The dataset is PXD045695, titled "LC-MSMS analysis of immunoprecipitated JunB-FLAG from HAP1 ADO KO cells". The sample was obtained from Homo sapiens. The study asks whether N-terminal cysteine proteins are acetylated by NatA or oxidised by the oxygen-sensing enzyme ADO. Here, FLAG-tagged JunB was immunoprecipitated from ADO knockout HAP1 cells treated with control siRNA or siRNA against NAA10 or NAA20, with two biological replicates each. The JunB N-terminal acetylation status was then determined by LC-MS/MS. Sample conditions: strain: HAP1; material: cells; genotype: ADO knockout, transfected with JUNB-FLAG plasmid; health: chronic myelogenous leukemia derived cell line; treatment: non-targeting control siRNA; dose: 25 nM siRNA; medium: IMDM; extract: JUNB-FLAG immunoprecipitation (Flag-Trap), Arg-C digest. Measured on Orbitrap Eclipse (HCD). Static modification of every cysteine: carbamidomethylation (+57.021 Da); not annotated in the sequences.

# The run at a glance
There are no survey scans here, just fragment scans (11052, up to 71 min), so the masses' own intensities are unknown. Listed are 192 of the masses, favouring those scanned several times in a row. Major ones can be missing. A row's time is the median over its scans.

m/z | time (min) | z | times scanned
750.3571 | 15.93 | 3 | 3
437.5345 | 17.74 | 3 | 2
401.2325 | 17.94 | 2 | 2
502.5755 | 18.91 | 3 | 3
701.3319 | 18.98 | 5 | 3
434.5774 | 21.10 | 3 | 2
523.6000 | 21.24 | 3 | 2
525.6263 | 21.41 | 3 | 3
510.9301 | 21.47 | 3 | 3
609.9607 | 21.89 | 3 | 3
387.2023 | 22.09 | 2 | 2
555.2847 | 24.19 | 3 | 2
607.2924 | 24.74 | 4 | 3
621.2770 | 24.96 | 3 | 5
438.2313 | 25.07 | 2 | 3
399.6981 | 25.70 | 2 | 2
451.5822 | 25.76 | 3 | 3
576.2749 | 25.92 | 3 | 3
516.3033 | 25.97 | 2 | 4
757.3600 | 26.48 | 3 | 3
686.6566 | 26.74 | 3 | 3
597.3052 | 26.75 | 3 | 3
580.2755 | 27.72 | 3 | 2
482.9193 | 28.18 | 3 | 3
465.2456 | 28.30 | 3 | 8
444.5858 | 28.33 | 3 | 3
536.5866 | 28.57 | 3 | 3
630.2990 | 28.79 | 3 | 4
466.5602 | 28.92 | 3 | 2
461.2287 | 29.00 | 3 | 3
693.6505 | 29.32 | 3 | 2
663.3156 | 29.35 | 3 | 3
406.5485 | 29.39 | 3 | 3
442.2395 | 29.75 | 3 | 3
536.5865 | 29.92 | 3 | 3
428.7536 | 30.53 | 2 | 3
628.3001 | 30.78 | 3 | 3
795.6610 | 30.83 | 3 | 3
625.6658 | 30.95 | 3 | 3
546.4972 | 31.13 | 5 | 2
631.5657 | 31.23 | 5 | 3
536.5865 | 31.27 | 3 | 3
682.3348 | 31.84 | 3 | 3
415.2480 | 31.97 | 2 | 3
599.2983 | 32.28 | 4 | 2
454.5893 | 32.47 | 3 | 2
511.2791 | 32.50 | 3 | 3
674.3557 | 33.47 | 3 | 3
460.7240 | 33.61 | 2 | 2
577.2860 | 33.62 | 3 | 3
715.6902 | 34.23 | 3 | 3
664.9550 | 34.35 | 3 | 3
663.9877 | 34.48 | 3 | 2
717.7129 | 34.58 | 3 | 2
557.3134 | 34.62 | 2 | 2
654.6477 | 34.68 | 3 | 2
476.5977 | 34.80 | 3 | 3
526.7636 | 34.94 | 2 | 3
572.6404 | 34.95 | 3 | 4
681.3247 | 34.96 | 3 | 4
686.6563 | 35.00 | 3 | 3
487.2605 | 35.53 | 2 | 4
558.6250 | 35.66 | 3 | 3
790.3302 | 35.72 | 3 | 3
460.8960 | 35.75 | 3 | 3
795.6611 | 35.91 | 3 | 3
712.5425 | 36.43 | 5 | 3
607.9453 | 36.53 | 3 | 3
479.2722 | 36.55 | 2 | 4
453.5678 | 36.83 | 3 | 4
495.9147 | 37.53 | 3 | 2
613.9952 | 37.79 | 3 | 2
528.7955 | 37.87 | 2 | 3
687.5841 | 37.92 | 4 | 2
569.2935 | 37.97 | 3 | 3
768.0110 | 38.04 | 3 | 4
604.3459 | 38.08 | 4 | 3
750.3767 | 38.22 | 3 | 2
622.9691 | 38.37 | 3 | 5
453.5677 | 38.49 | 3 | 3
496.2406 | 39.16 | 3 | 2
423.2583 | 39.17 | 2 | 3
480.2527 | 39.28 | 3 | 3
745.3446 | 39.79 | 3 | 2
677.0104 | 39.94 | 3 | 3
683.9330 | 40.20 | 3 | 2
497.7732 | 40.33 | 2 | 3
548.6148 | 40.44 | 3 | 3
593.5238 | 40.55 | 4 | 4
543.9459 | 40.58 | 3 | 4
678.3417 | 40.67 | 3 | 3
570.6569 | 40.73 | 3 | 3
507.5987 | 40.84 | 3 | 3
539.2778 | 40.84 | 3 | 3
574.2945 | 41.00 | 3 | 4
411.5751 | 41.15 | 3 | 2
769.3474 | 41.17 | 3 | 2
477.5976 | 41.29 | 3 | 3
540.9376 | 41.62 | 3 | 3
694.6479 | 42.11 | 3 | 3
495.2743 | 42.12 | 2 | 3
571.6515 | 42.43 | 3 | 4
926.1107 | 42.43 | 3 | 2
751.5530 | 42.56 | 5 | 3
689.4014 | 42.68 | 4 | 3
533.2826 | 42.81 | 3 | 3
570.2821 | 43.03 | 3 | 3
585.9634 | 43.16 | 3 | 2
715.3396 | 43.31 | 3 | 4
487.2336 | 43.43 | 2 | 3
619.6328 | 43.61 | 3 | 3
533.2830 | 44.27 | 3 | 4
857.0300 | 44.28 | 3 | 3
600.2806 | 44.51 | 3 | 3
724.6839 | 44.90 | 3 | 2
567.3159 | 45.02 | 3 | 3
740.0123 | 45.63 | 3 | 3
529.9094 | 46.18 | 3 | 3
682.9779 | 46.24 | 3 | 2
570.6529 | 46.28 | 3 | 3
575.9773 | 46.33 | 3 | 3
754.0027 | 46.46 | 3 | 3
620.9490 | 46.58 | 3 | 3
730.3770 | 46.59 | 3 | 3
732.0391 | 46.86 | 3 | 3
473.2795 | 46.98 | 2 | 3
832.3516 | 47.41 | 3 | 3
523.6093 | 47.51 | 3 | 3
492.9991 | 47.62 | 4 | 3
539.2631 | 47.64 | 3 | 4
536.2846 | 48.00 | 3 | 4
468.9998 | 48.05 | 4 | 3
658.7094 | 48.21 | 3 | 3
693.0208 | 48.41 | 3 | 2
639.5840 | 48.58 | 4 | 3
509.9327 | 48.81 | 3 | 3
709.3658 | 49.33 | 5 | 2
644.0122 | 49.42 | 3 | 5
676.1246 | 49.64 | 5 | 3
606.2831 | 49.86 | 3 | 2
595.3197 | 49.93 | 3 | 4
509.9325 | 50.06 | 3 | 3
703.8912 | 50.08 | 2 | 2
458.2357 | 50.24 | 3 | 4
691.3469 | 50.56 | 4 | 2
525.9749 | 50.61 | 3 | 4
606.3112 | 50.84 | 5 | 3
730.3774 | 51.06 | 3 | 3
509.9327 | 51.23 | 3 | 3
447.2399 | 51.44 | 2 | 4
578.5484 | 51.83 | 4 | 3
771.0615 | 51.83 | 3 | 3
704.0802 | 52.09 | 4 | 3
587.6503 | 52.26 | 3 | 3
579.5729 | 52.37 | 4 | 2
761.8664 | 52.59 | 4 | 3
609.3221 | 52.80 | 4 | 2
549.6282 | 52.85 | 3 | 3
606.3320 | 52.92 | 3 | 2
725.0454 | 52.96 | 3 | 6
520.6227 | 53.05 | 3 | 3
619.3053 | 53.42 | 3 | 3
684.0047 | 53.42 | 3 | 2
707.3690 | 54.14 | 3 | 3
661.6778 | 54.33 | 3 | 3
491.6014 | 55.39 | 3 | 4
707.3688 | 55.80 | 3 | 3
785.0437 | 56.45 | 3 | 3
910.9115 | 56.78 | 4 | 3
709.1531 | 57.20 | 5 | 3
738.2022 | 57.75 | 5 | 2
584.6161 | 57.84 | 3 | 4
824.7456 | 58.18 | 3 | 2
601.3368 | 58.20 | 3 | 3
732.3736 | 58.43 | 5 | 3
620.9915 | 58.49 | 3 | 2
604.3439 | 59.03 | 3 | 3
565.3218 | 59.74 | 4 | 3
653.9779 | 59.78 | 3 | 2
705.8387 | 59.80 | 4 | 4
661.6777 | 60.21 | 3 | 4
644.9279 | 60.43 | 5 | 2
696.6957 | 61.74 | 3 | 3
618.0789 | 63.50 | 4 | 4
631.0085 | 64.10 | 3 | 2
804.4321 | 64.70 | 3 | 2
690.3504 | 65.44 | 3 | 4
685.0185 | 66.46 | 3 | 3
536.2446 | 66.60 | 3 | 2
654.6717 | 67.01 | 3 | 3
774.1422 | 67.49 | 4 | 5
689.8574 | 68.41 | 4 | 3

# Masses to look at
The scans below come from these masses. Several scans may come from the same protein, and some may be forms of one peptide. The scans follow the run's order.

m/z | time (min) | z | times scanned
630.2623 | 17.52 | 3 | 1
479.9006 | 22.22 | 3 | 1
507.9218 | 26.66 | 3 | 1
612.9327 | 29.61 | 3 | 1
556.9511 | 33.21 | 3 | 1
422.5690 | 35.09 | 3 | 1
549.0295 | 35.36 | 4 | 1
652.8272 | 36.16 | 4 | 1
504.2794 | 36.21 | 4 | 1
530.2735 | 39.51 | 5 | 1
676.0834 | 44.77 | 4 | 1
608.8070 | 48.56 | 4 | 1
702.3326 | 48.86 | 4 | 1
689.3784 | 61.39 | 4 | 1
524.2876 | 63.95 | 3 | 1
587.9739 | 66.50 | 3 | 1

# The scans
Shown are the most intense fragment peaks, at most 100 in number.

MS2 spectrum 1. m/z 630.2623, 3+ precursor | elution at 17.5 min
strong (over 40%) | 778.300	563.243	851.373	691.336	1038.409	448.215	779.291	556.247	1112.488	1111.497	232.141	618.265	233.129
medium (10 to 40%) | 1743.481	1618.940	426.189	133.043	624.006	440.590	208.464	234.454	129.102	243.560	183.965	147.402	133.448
Possible peptides:
#1 REACTCPYCKDSEGR: 99%
From: Transcription factor Sp1 (SP1, P08047)
Annotated peaks: 133.043 imm. C(cam), 232.141 y2, 426.189 y7++, 448.215 y4, 556.247 y9++, 563.243 y5, 618.265 b5, 691.336 y6, 778.300 b6, 851.373 y7, 1038.409 b8, 1111.497 y9

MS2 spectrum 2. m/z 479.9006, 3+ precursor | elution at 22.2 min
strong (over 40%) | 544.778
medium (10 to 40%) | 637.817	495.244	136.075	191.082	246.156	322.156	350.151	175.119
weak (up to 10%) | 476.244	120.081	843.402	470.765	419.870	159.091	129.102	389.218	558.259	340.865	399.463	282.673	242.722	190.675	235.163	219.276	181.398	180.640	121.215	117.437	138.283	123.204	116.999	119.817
Possible peptides:
#1 YWVSGRNEAEAR: 90%
From: Valine--tRNA ligase (VARS1, P26640)
Annotated peaks: 136.075 imm. Y, 159.091 imm. W, 175.119 y1, 246.156 y2, 322.156 a2, 350.151 b2, 495.244 y9++, 544.778 y10++, 637.817 y11++

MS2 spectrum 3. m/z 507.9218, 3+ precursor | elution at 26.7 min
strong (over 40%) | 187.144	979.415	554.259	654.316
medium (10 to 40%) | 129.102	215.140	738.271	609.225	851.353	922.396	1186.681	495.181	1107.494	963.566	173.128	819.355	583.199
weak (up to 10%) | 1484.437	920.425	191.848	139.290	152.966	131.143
Possible peptides:
#1 TITVKGAIENCCR: 99%
From: Insulin-like growth factor 2 mRNA-binding protein 1 (IGF2BP1, Q9NZI8)
Annotated peaks: 187.144 a2, 215.140 b2, 495.181 y3, 554.259 y9++, 609.225 y4, 654.316 y11++, 738.271 y5, 851.353 y6, 922.396 y7, 979.415 y8, 1107.494 y9

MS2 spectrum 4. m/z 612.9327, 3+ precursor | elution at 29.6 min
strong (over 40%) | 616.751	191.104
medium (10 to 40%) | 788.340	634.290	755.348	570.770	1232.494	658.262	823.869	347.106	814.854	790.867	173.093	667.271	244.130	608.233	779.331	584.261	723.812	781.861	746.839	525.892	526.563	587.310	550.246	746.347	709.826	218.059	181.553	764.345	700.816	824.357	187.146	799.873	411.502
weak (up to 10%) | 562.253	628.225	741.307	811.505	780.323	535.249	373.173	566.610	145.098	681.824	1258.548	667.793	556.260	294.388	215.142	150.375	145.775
Possible peptides: not identified

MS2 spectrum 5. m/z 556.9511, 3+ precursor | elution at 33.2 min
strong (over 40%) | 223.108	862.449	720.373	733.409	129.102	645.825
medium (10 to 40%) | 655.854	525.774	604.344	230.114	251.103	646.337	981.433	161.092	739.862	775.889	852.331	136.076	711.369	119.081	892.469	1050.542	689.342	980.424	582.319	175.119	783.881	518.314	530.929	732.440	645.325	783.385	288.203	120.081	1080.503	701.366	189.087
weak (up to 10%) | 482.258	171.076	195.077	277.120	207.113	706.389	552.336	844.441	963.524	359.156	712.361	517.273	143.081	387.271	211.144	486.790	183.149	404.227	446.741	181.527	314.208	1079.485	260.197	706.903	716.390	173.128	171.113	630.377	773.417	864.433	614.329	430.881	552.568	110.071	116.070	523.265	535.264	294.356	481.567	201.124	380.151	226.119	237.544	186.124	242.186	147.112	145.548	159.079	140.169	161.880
Possible peptides:
#1 TQEFLSACKSLQTR: 99%
From: Syntaxin-5 (STX5, Q13190)
Annotated peaks: 120.081 imm. F, 175.119 y1, 230.114 b2, 359.156 b3, 404.227 y3, 446.741 y7++, 482.258 y8++, 525.774 y9++, 582.319 y10++, 604.344 y5, 655.854 y11++, 711.369 y12-H2O++, 720.373 y12++, 732.440 y6, 775.889 y13-NH3++, 892.469 y7, 1050.542 y9

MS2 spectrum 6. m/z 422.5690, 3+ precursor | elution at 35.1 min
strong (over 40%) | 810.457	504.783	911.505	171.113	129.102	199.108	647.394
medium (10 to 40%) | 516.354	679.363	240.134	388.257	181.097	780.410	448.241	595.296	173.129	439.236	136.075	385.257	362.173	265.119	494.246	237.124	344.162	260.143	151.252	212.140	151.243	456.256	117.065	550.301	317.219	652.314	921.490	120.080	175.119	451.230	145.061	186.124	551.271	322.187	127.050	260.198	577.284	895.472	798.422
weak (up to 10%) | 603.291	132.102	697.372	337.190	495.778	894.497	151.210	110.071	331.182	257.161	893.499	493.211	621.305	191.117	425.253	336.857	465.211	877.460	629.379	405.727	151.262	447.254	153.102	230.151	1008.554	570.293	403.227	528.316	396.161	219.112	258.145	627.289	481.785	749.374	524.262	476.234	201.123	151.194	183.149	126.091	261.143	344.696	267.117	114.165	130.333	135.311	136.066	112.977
Possible peptides:
#1 GSIPTYMKAGKL: 99%
From: Serine/threonine-protein kinase 38-like (STK38L, Q9Y2H1)
Annotated peaks: 117.065 a2, 127.050 b2-H2O, 132.102 y1, 136.075 imm. Y, 145.061 b2, 230.151 a3, 240.134 b3-H2O, 257.161 KAG internal, 258.145 b3, 260.198 y2, 317.219 y3, 331.182 MKA internal, 336.857 y9+++, 337.190 b4-H2O, 344.162 PTY-H2O internal, 362.173 PTY internal, 385.257 KAGK internal, 388.257 y4, 396.161 TYM internal, 405.727 y7++, 447.254 y8-H2O++, 456.256 y8++, 493.211 PTYM internal, 494.246 YMKA internal, 495.778 y9-H2O++, 504.783 y9++, 516.354 y5, 621.305 PTYMK internal, 647.394 y6, 810.457 y7, 893.499 y8-H2O, 894.497 y8-H2O 13C, 911.505 y8, 1008.554 y9

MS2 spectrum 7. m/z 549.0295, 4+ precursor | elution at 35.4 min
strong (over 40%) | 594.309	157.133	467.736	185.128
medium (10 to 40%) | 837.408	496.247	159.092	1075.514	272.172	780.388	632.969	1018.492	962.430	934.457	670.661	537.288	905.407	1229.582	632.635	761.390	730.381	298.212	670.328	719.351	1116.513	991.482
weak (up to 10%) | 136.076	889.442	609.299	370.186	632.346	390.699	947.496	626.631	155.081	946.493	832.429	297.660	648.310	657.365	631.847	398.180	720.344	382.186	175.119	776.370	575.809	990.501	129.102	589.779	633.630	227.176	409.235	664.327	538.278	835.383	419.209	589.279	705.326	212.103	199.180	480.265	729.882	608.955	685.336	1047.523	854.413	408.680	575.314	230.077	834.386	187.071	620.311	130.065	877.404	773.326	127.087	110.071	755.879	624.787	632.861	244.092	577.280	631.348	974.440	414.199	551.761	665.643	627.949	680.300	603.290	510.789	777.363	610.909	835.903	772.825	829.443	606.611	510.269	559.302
Possible peptides:
#1 ALIAARYGEAGEGPGWGGAHPR: 99%
From: Valine--tRNA ligase (VARS1, P26640)
Annotated peaks: 110.071 imm. H, 127.087 GP-CO internal, 136.076 imm. Y, 155.081 GP internal, 157.133 a2, 159.092 imm. W, 175.119 y1, 185.128 b2, 187.071 GE internal, 199.180 LI-CO internal, 212.103 GPG internal, 227.176 LI internal, 244.092 GEG internal, 272.172 y2, 297.660 y6++, 298.212 b3, 382.186 y7-NH3++, 390.699 y7++, 398.180 GPGW internal, 409.235 y3, 419.209 y8++, 467.736 y9++, 480.265 y4, 496.247 y10++, 537.288 y5, 551.761 y11-H2O++, 577.280 y6-NH3, 589.279 y12++, 589.779 y12++ 13C, 594.309 y6, 608.955 y18+++, 632.635 y19+++, 632.969 y19+++ 13C, 670.328 y20+++, 670.661 y20+++ 13C, 780.388 y7, 837.408 y8, 877.404 y17++, 934.457 y9, 991.482 y10

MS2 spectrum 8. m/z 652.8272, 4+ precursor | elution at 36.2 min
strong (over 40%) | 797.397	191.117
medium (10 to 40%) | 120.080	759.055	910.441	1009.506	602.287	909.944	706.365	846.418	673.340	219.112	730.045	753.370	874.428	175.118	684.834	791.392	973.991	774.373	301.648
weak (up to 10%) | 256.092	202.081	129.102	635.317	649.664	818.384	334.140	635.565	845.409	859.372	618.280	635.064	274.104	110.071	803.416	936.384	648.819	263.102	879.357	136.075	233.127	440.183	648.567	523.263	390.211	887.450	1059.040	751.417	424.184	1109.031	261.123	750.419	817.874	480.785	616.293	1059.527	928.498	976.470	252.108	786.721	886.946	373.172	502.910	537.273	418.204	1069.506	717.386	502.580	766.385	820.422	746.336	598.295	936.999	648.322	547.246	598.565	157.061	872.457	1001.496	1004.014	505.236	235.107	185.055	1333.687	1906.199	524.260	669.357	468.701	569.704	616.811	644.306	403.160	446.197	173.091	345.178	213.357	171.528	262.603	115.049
Possible peptides:
#1 AFDSAVAKALEHHRSEIQAEQDR: 99%
From: MICOS complex subunit MIC60 (IMMT, Q16891)
Annotated peaks: 110.071 imm. H, 120.080 imm. F, 175.118 y1, 191.117 a2, 219.112 b2, 235.107 FD-CO internal, 256.092 DSA-H2O internal, 263.102 FD internal, 274.104 DSA internal, 334.140 b3, 373.172 DSAV internal, 403.160 b4-H2O, 418.204 y3, 502.580 y12+++, 502.910 y12+++ 13C, 547.246 y4, 618.280 y5, 635.064 y22++++, 635.317 y22++++ 13C, 635.565 y22++++ 13C2, 644.306 b7-H2O, 648.322 precursor-H2O++++, 648.567 precursor-NH3++++, 648.819 precursor-NH3++++ 13C, 649.664 y16+++, 673.340 y17+++, 684.834 y11++, 706.365 y18+++, 730.045 y19+++, 746.336 y6, 753.370 y12++, 759.055 y20+++, 797.397 y21+++, 817.874 y13++, 846.418 y22+++, 874.428 y14++, 909.944 y15++, 910.441 y15++ 13C, 973.991 y16++, 1009.506 y17++, 1059.040 y18++

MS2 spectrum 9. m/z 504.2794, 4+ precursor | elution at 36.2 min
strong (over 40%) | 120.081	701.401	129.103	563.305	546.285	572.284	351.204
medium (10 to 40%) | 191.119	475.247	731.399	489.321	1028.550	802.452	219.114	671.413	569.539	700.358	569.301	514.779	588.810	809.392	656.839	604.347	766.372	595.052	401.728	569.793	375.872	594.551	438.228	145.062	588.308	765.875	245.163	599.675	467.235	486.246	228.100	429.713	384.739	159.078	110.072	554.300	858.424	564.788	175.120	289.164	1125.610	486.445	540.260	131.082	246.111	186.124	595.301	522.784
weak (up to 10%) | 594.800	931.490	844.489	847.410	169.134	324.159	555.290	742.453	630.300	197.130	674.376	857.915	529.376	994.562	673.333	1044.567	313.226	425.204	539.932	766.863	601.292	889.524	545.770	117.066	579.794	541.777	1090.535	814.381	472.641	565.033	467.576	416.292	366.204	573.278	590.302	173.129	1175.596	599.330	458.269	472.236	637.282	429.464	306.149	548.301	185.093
Possible peptides:
#1 FASASIKIAPPETPDSKVR: 99%
From: Insulin-like growth factor 2 mRNA-binding protein 1 (IGF2BP1, Q9NZI8)
Annotated peaks: 120.081 imm. F, 175.120 y1, 191.119 a2, 219.114 b2, 245.163 y4++, 306.149 b3, 313.226 KIA internal, 324.159 PPE internal, 351.204 y6++, 375.872 y10+++, 401.728 y7++, 425.204 PPET internal, 489.321 y4, 514.779 y9++, 554.300 y10-H2O++, 563.305 y10++, 590.302 y11-NH3++, 604.347 y5, 701.401 y6, 802.452 y7, 889.524 b9, 931.490 y8, 1028.550 y9, 1125.610 y10
Likely interfering peptide: GSTGSLKSSPSMSHMEALGKAWNR, charge 5, m/z 504.65; its peaks: 145.062 b2, 246.111 b3, 289.164 y2, 475.247 y3, 546.285 y4, 674.376 y5, 731.399 y6, 844.489 y7, 1044.567 y9

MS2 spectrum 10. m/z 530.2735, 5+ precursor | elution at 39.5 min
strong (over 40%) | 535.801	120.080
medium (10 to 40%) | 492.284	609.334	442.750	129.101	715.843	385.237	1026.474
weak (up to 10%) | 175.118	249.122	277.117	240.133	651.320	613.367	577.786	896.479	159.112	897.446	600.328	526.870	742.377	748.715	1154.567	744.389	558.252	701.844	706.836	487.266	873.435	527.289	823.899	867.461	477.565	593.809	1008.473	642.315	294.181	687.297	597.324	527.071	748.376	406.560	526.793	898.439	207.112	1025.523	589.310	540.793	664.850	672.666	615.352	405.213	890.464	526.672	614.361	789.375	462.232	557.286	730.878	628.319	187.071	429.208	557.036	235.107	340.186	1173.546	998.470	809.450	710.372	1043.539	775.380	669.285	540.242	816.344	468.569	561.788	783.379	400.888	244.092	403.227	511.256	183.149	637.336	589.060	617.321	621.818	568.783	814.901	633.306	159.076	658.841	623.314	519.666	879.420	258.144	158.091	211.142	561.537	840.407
Possible peptides: unidentified

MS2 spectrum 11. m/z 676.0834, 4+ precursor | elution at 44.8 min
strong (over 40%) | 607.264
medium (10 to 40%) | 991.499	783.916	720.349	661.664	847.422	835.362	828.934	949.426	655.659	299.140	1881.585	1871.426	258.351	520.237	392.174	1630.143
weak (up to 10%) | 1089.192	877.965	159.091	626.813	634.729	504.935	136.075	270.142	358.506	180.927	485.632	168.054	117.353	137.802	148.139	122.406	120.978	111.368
Possible peptides:
#1 YYKVNLKRPCPFWNDISQCGR: 90%
From: ERO1-like protein alpha (ERO1A, Q96HE7)
Annotated peaks: 136.075 imm. Y, 159.091 imm. W, 299.140 a2, 392.174 y3, 520.237 y4, 607.264 y5, 720.349 y6, 783.916 b12++, 835.362 y7, 949.426 y8, 991.499 b15++

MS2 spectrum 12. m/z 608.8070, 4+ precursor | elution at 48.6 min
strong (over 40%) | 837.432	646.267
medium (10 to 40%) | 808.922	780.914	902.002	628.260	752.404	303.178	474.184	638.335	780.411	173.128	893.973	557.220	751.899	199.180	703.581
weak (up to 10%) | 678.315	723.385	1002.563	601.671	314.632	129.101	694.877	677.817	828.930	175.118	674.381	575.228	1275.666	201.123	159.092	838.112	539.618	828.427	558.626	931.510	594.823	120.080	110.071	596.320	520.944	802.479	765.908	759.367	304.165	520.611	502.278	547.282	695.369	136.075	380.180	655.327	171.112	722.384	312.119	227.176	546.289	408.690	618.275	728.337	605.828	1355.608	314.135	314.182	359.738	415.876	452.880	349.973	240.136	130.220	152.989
Possible peptides:
#1 PSSSDTALGGGGGLSWAEKKLEER: 99%
From: Cyclin-dependent kinase 13 (CDK13, Q14004)
Annotated peaks: 159.092 imm. W, 171.112 LG internal, 173.128 LS-CO internal, 175.118 y1, 201.123 LS internal, 304.165 y2, 474.184 b5, 520.611 y14+++, 520.944 y14+++ 13C, 539.618 y15+++, 546.289 y4, 557.220 b6-H2O, 558.626 y16+++, 575.228 b6, 594.823 y9++, 596.320 y17+++, 618.275 a7, 628.260 b7-H2O, 638.335 y10++, 646.267 b7, 674.381 y5, 694.877 y11++, 723.385 y12++, 751.899 y13++, 752.404 y13++ 13C, 780.411 y14++, 780.914 y14++ 13C, 802.479 y6, 808.922 y15++, 828.427 y16-H2O++, 828.930 y16-NH3++, 837.432 y16++, 893.973 y17++, 931.510 y7, 1002.563 y8, 1275.666 y10

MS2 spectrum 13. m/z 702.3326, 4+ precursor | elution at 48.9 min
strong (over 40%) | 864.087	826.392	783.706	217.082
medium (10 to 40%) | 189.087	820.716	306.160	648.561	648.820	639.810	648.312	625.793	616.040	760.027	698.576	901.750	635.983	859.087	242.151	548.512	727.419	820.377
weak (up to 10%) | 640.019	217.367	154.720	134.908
Possible peptides:
#1 SEIQAEQDRKIEEVRDAMENEMR: 90%
From: MICOS complex subunit MIC60 (IMMT, Q16891)
Annotated peaks: 189.087 a2, 217.082 b2, 242.151 IQ internal, 306.160 y2, 625.793 y10++, 635.983 y15+++, 648.312 y21++++, 648.561 y21++++ 13C, 760.027 y18+++, 783.706 y19+++, 826.392 y20+++, 864.087 y21+++

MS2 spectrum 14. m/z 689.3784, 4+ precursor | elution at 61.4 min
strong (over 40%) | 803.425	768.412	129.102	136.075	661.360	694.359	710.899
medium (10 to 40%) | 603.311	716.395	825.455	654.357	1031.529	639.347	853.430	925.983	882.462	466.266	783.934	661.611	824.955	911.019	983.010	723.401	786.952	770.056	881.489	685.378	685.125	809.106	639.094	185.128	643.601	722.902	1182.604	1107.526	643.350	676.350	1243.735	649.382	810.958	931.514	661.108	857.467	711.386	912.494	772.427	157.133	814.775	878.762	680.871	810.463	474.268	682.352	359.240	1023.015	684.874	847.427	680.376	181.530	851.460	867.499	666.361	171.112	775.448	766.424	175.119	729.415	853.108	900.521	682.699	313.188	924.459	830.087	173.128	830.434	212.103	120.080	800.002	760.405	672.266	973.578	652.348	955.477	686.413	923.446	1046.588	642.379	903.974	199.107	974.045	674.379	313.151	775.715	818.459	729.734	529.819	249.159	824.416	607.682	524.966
Possible peptides:
#1 LAQQEKQEQVKIESLAKSLEDALR: 99%
From: MICOS complex subunit MIC60 (IMMT, Q16891)
Annotated peaks: 157.133 a2, 175.119 y1, 185.128 b2, 313.188 b3, 359.240 y3, 466.266 y8++, 474.268 y4, 524.966 y14+++, 603.311 y5, 643.350 y22++++, 643.601 y22++++ 13C, 661.108 y23++++, 661.360 y23++++ 13C, 661.611 y23++++ 13C2, 666.361 y12++, 680.376 b18+++, 684.874 precursor-H2O++++, 685.125 precursor-NH3++++, 685.378 precursor-NH3++++ 13C, 716.395 y6, 722.902 y13++, 723.401 y13++ 13C, 768.412 b13-NH3++, 786.952 y14++, 803.425 y7, 814.775 y21+++, 857.467 y22+++, 900.521 y16++, 903.974 b16-NH3++, 912.494 b16++, 931.514 y8, 955.477 b8, 1182.604 b10

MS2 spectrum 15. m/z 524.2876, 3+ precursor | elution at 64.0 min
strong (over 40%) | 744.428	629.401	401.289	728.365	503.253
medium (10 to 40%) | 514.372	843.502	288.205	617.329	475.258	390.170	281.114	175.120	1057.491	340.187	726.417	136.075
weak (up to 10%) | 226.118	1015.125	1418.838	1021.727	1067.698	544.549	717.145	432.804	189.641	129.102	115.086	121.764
Possible peptides:
#1 LPEYPQVDDLLLR: 98%
From: Translation initiation factor eIF2B subunit delta (EIF2B4, Q9UI10)
Annotated peaks: 136.075 imm. Y, 175.120 y1, 226.118 PQ internal, 288.205 y2, 340.187 b3, 390.170 PEY internal, 401.289 y3, 475.258 a4, 503.253 b4, 514.372 y4, 629.401 y5, 726.417 y6-H2O, 728.365 b6, 744.428 y6, 843.502 y7, 1057.491 b9

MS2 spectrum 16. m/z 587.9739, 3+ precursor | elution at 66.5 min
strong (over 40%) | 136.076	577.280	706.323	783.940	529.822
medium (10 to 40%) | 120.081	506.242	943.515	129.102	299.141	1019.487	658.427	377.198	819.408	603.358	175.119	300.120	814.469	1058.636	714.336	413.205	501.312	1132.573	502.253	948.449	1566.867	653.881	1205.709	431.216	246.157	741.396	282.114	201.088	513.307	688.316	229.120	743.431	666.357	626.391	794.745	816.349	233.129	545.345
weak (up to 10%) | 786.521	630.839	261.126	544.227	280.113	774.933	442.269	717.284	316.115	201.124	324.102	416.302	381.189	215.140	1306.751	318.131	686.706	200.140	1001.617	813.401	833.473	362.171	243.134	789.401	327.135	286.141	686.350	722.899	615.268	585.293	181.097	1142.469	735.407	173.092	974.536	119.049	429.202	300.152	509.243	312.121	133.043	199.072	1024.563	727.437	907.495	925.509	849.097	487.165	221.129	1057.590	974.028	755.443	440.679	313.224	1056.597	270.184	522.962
Possible peptides:
#1 (+42.01)-SSTLAKIAEIEAEMAR: 99%
From: Developmentally-regulated GTP-binding protein 1 (DRG1, Q9Y295)
Annotated peaks: 175.119 y1, 199.072 b2-H2O, 246.157 y2, 300.120 b3-H2O, 313.224 LAK internal, 318.131 b3, 377.198 y3, 413.205 b4-H2O, 431.216 b4, 442.269 KIAE internal, 502.253 b5, 506.242 y4, 577.280 y5, 630.839 y11++, 666.357 y12++, 688.316 y6-H2O, 706.323 y6, 722.899 y13++, 743.431 b7, 814.469 b8, 819.408 y7, 925.509 b9-H2O, 943.515 b9, 948.449 y8, 1019.487 y9, 1056.597 b10, 1132.573 y10

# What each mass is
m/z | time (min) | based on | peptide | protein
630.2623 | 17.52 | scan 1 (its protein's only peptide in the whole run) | REACTCPYCKDSEGR | SP1 (rests on one peptide)
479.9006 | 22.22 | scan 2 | YWVSGRNEAEAR | VARS1
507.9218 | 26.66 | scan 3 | TITVKGAIENCCR | IGF2BP1
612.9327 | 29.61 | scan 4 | unassigned | -
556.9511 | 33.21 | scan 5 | TQEFLSACKSLQTR | STX5
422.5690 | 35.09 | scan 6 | GSIPTYMKAGKL | STK38L
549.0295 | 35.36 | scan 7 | ALIAARYGEAGEGPGWGGAHPR | VARS1
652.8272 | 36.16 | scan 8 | AFDSAVAKALEHHRSEIQAEQDR | IMMT
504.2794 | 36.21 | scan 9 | FASASIKIAPPETPDSKVR | IGF2BP1
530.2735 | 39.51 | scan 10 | unassigned | -
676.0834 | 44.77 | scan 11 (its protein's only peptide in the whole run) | YYKVNLKRPCPFWNDISQCGR | ERO1A (rests on one peptide)
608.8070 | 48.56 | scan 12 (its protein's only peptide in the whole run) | PSSSDTALGGGGGLSWAEKKLEER | CDK13 (rests on one peptide)
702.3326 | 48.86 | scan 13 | SEIQAEQDRKIEEVRDAMENEMR | IMMT
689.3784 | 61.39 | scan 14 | LAQQEKQEQVKIESLAKSLEDALR | IMMT
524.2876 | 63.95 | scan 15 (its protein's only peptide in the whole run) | LPEYPQVDDLLLR | EIF2B4 (rests on one peptide)
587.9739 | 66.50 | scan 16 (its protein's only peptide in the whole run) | (+42.01)-SSTLAKIAEIEAEMAR | DRG1 (rests on one peptide)

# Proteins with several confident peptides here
- Scans 2 and 7: 2 peptides of Valine--tRNA ligase (VARS1, P26640). These scans cover residues 18-39 and 753-764 of its 1264 residues.
- Scans 3 and 9: 2 peptides of Insulin-like growth factor 2 mRNA-binding protein 1 (IGF2BP1, Q9NZI8). These scans cover residues 326-338 and 434-452 of its 577 residues.
- Scans 8, 13 and 14: 3 peptides of MICOS complex subunit MIC60 (IMMT, Q16891). These scans cover residues 206-229 and 444-480 of its 758 residues.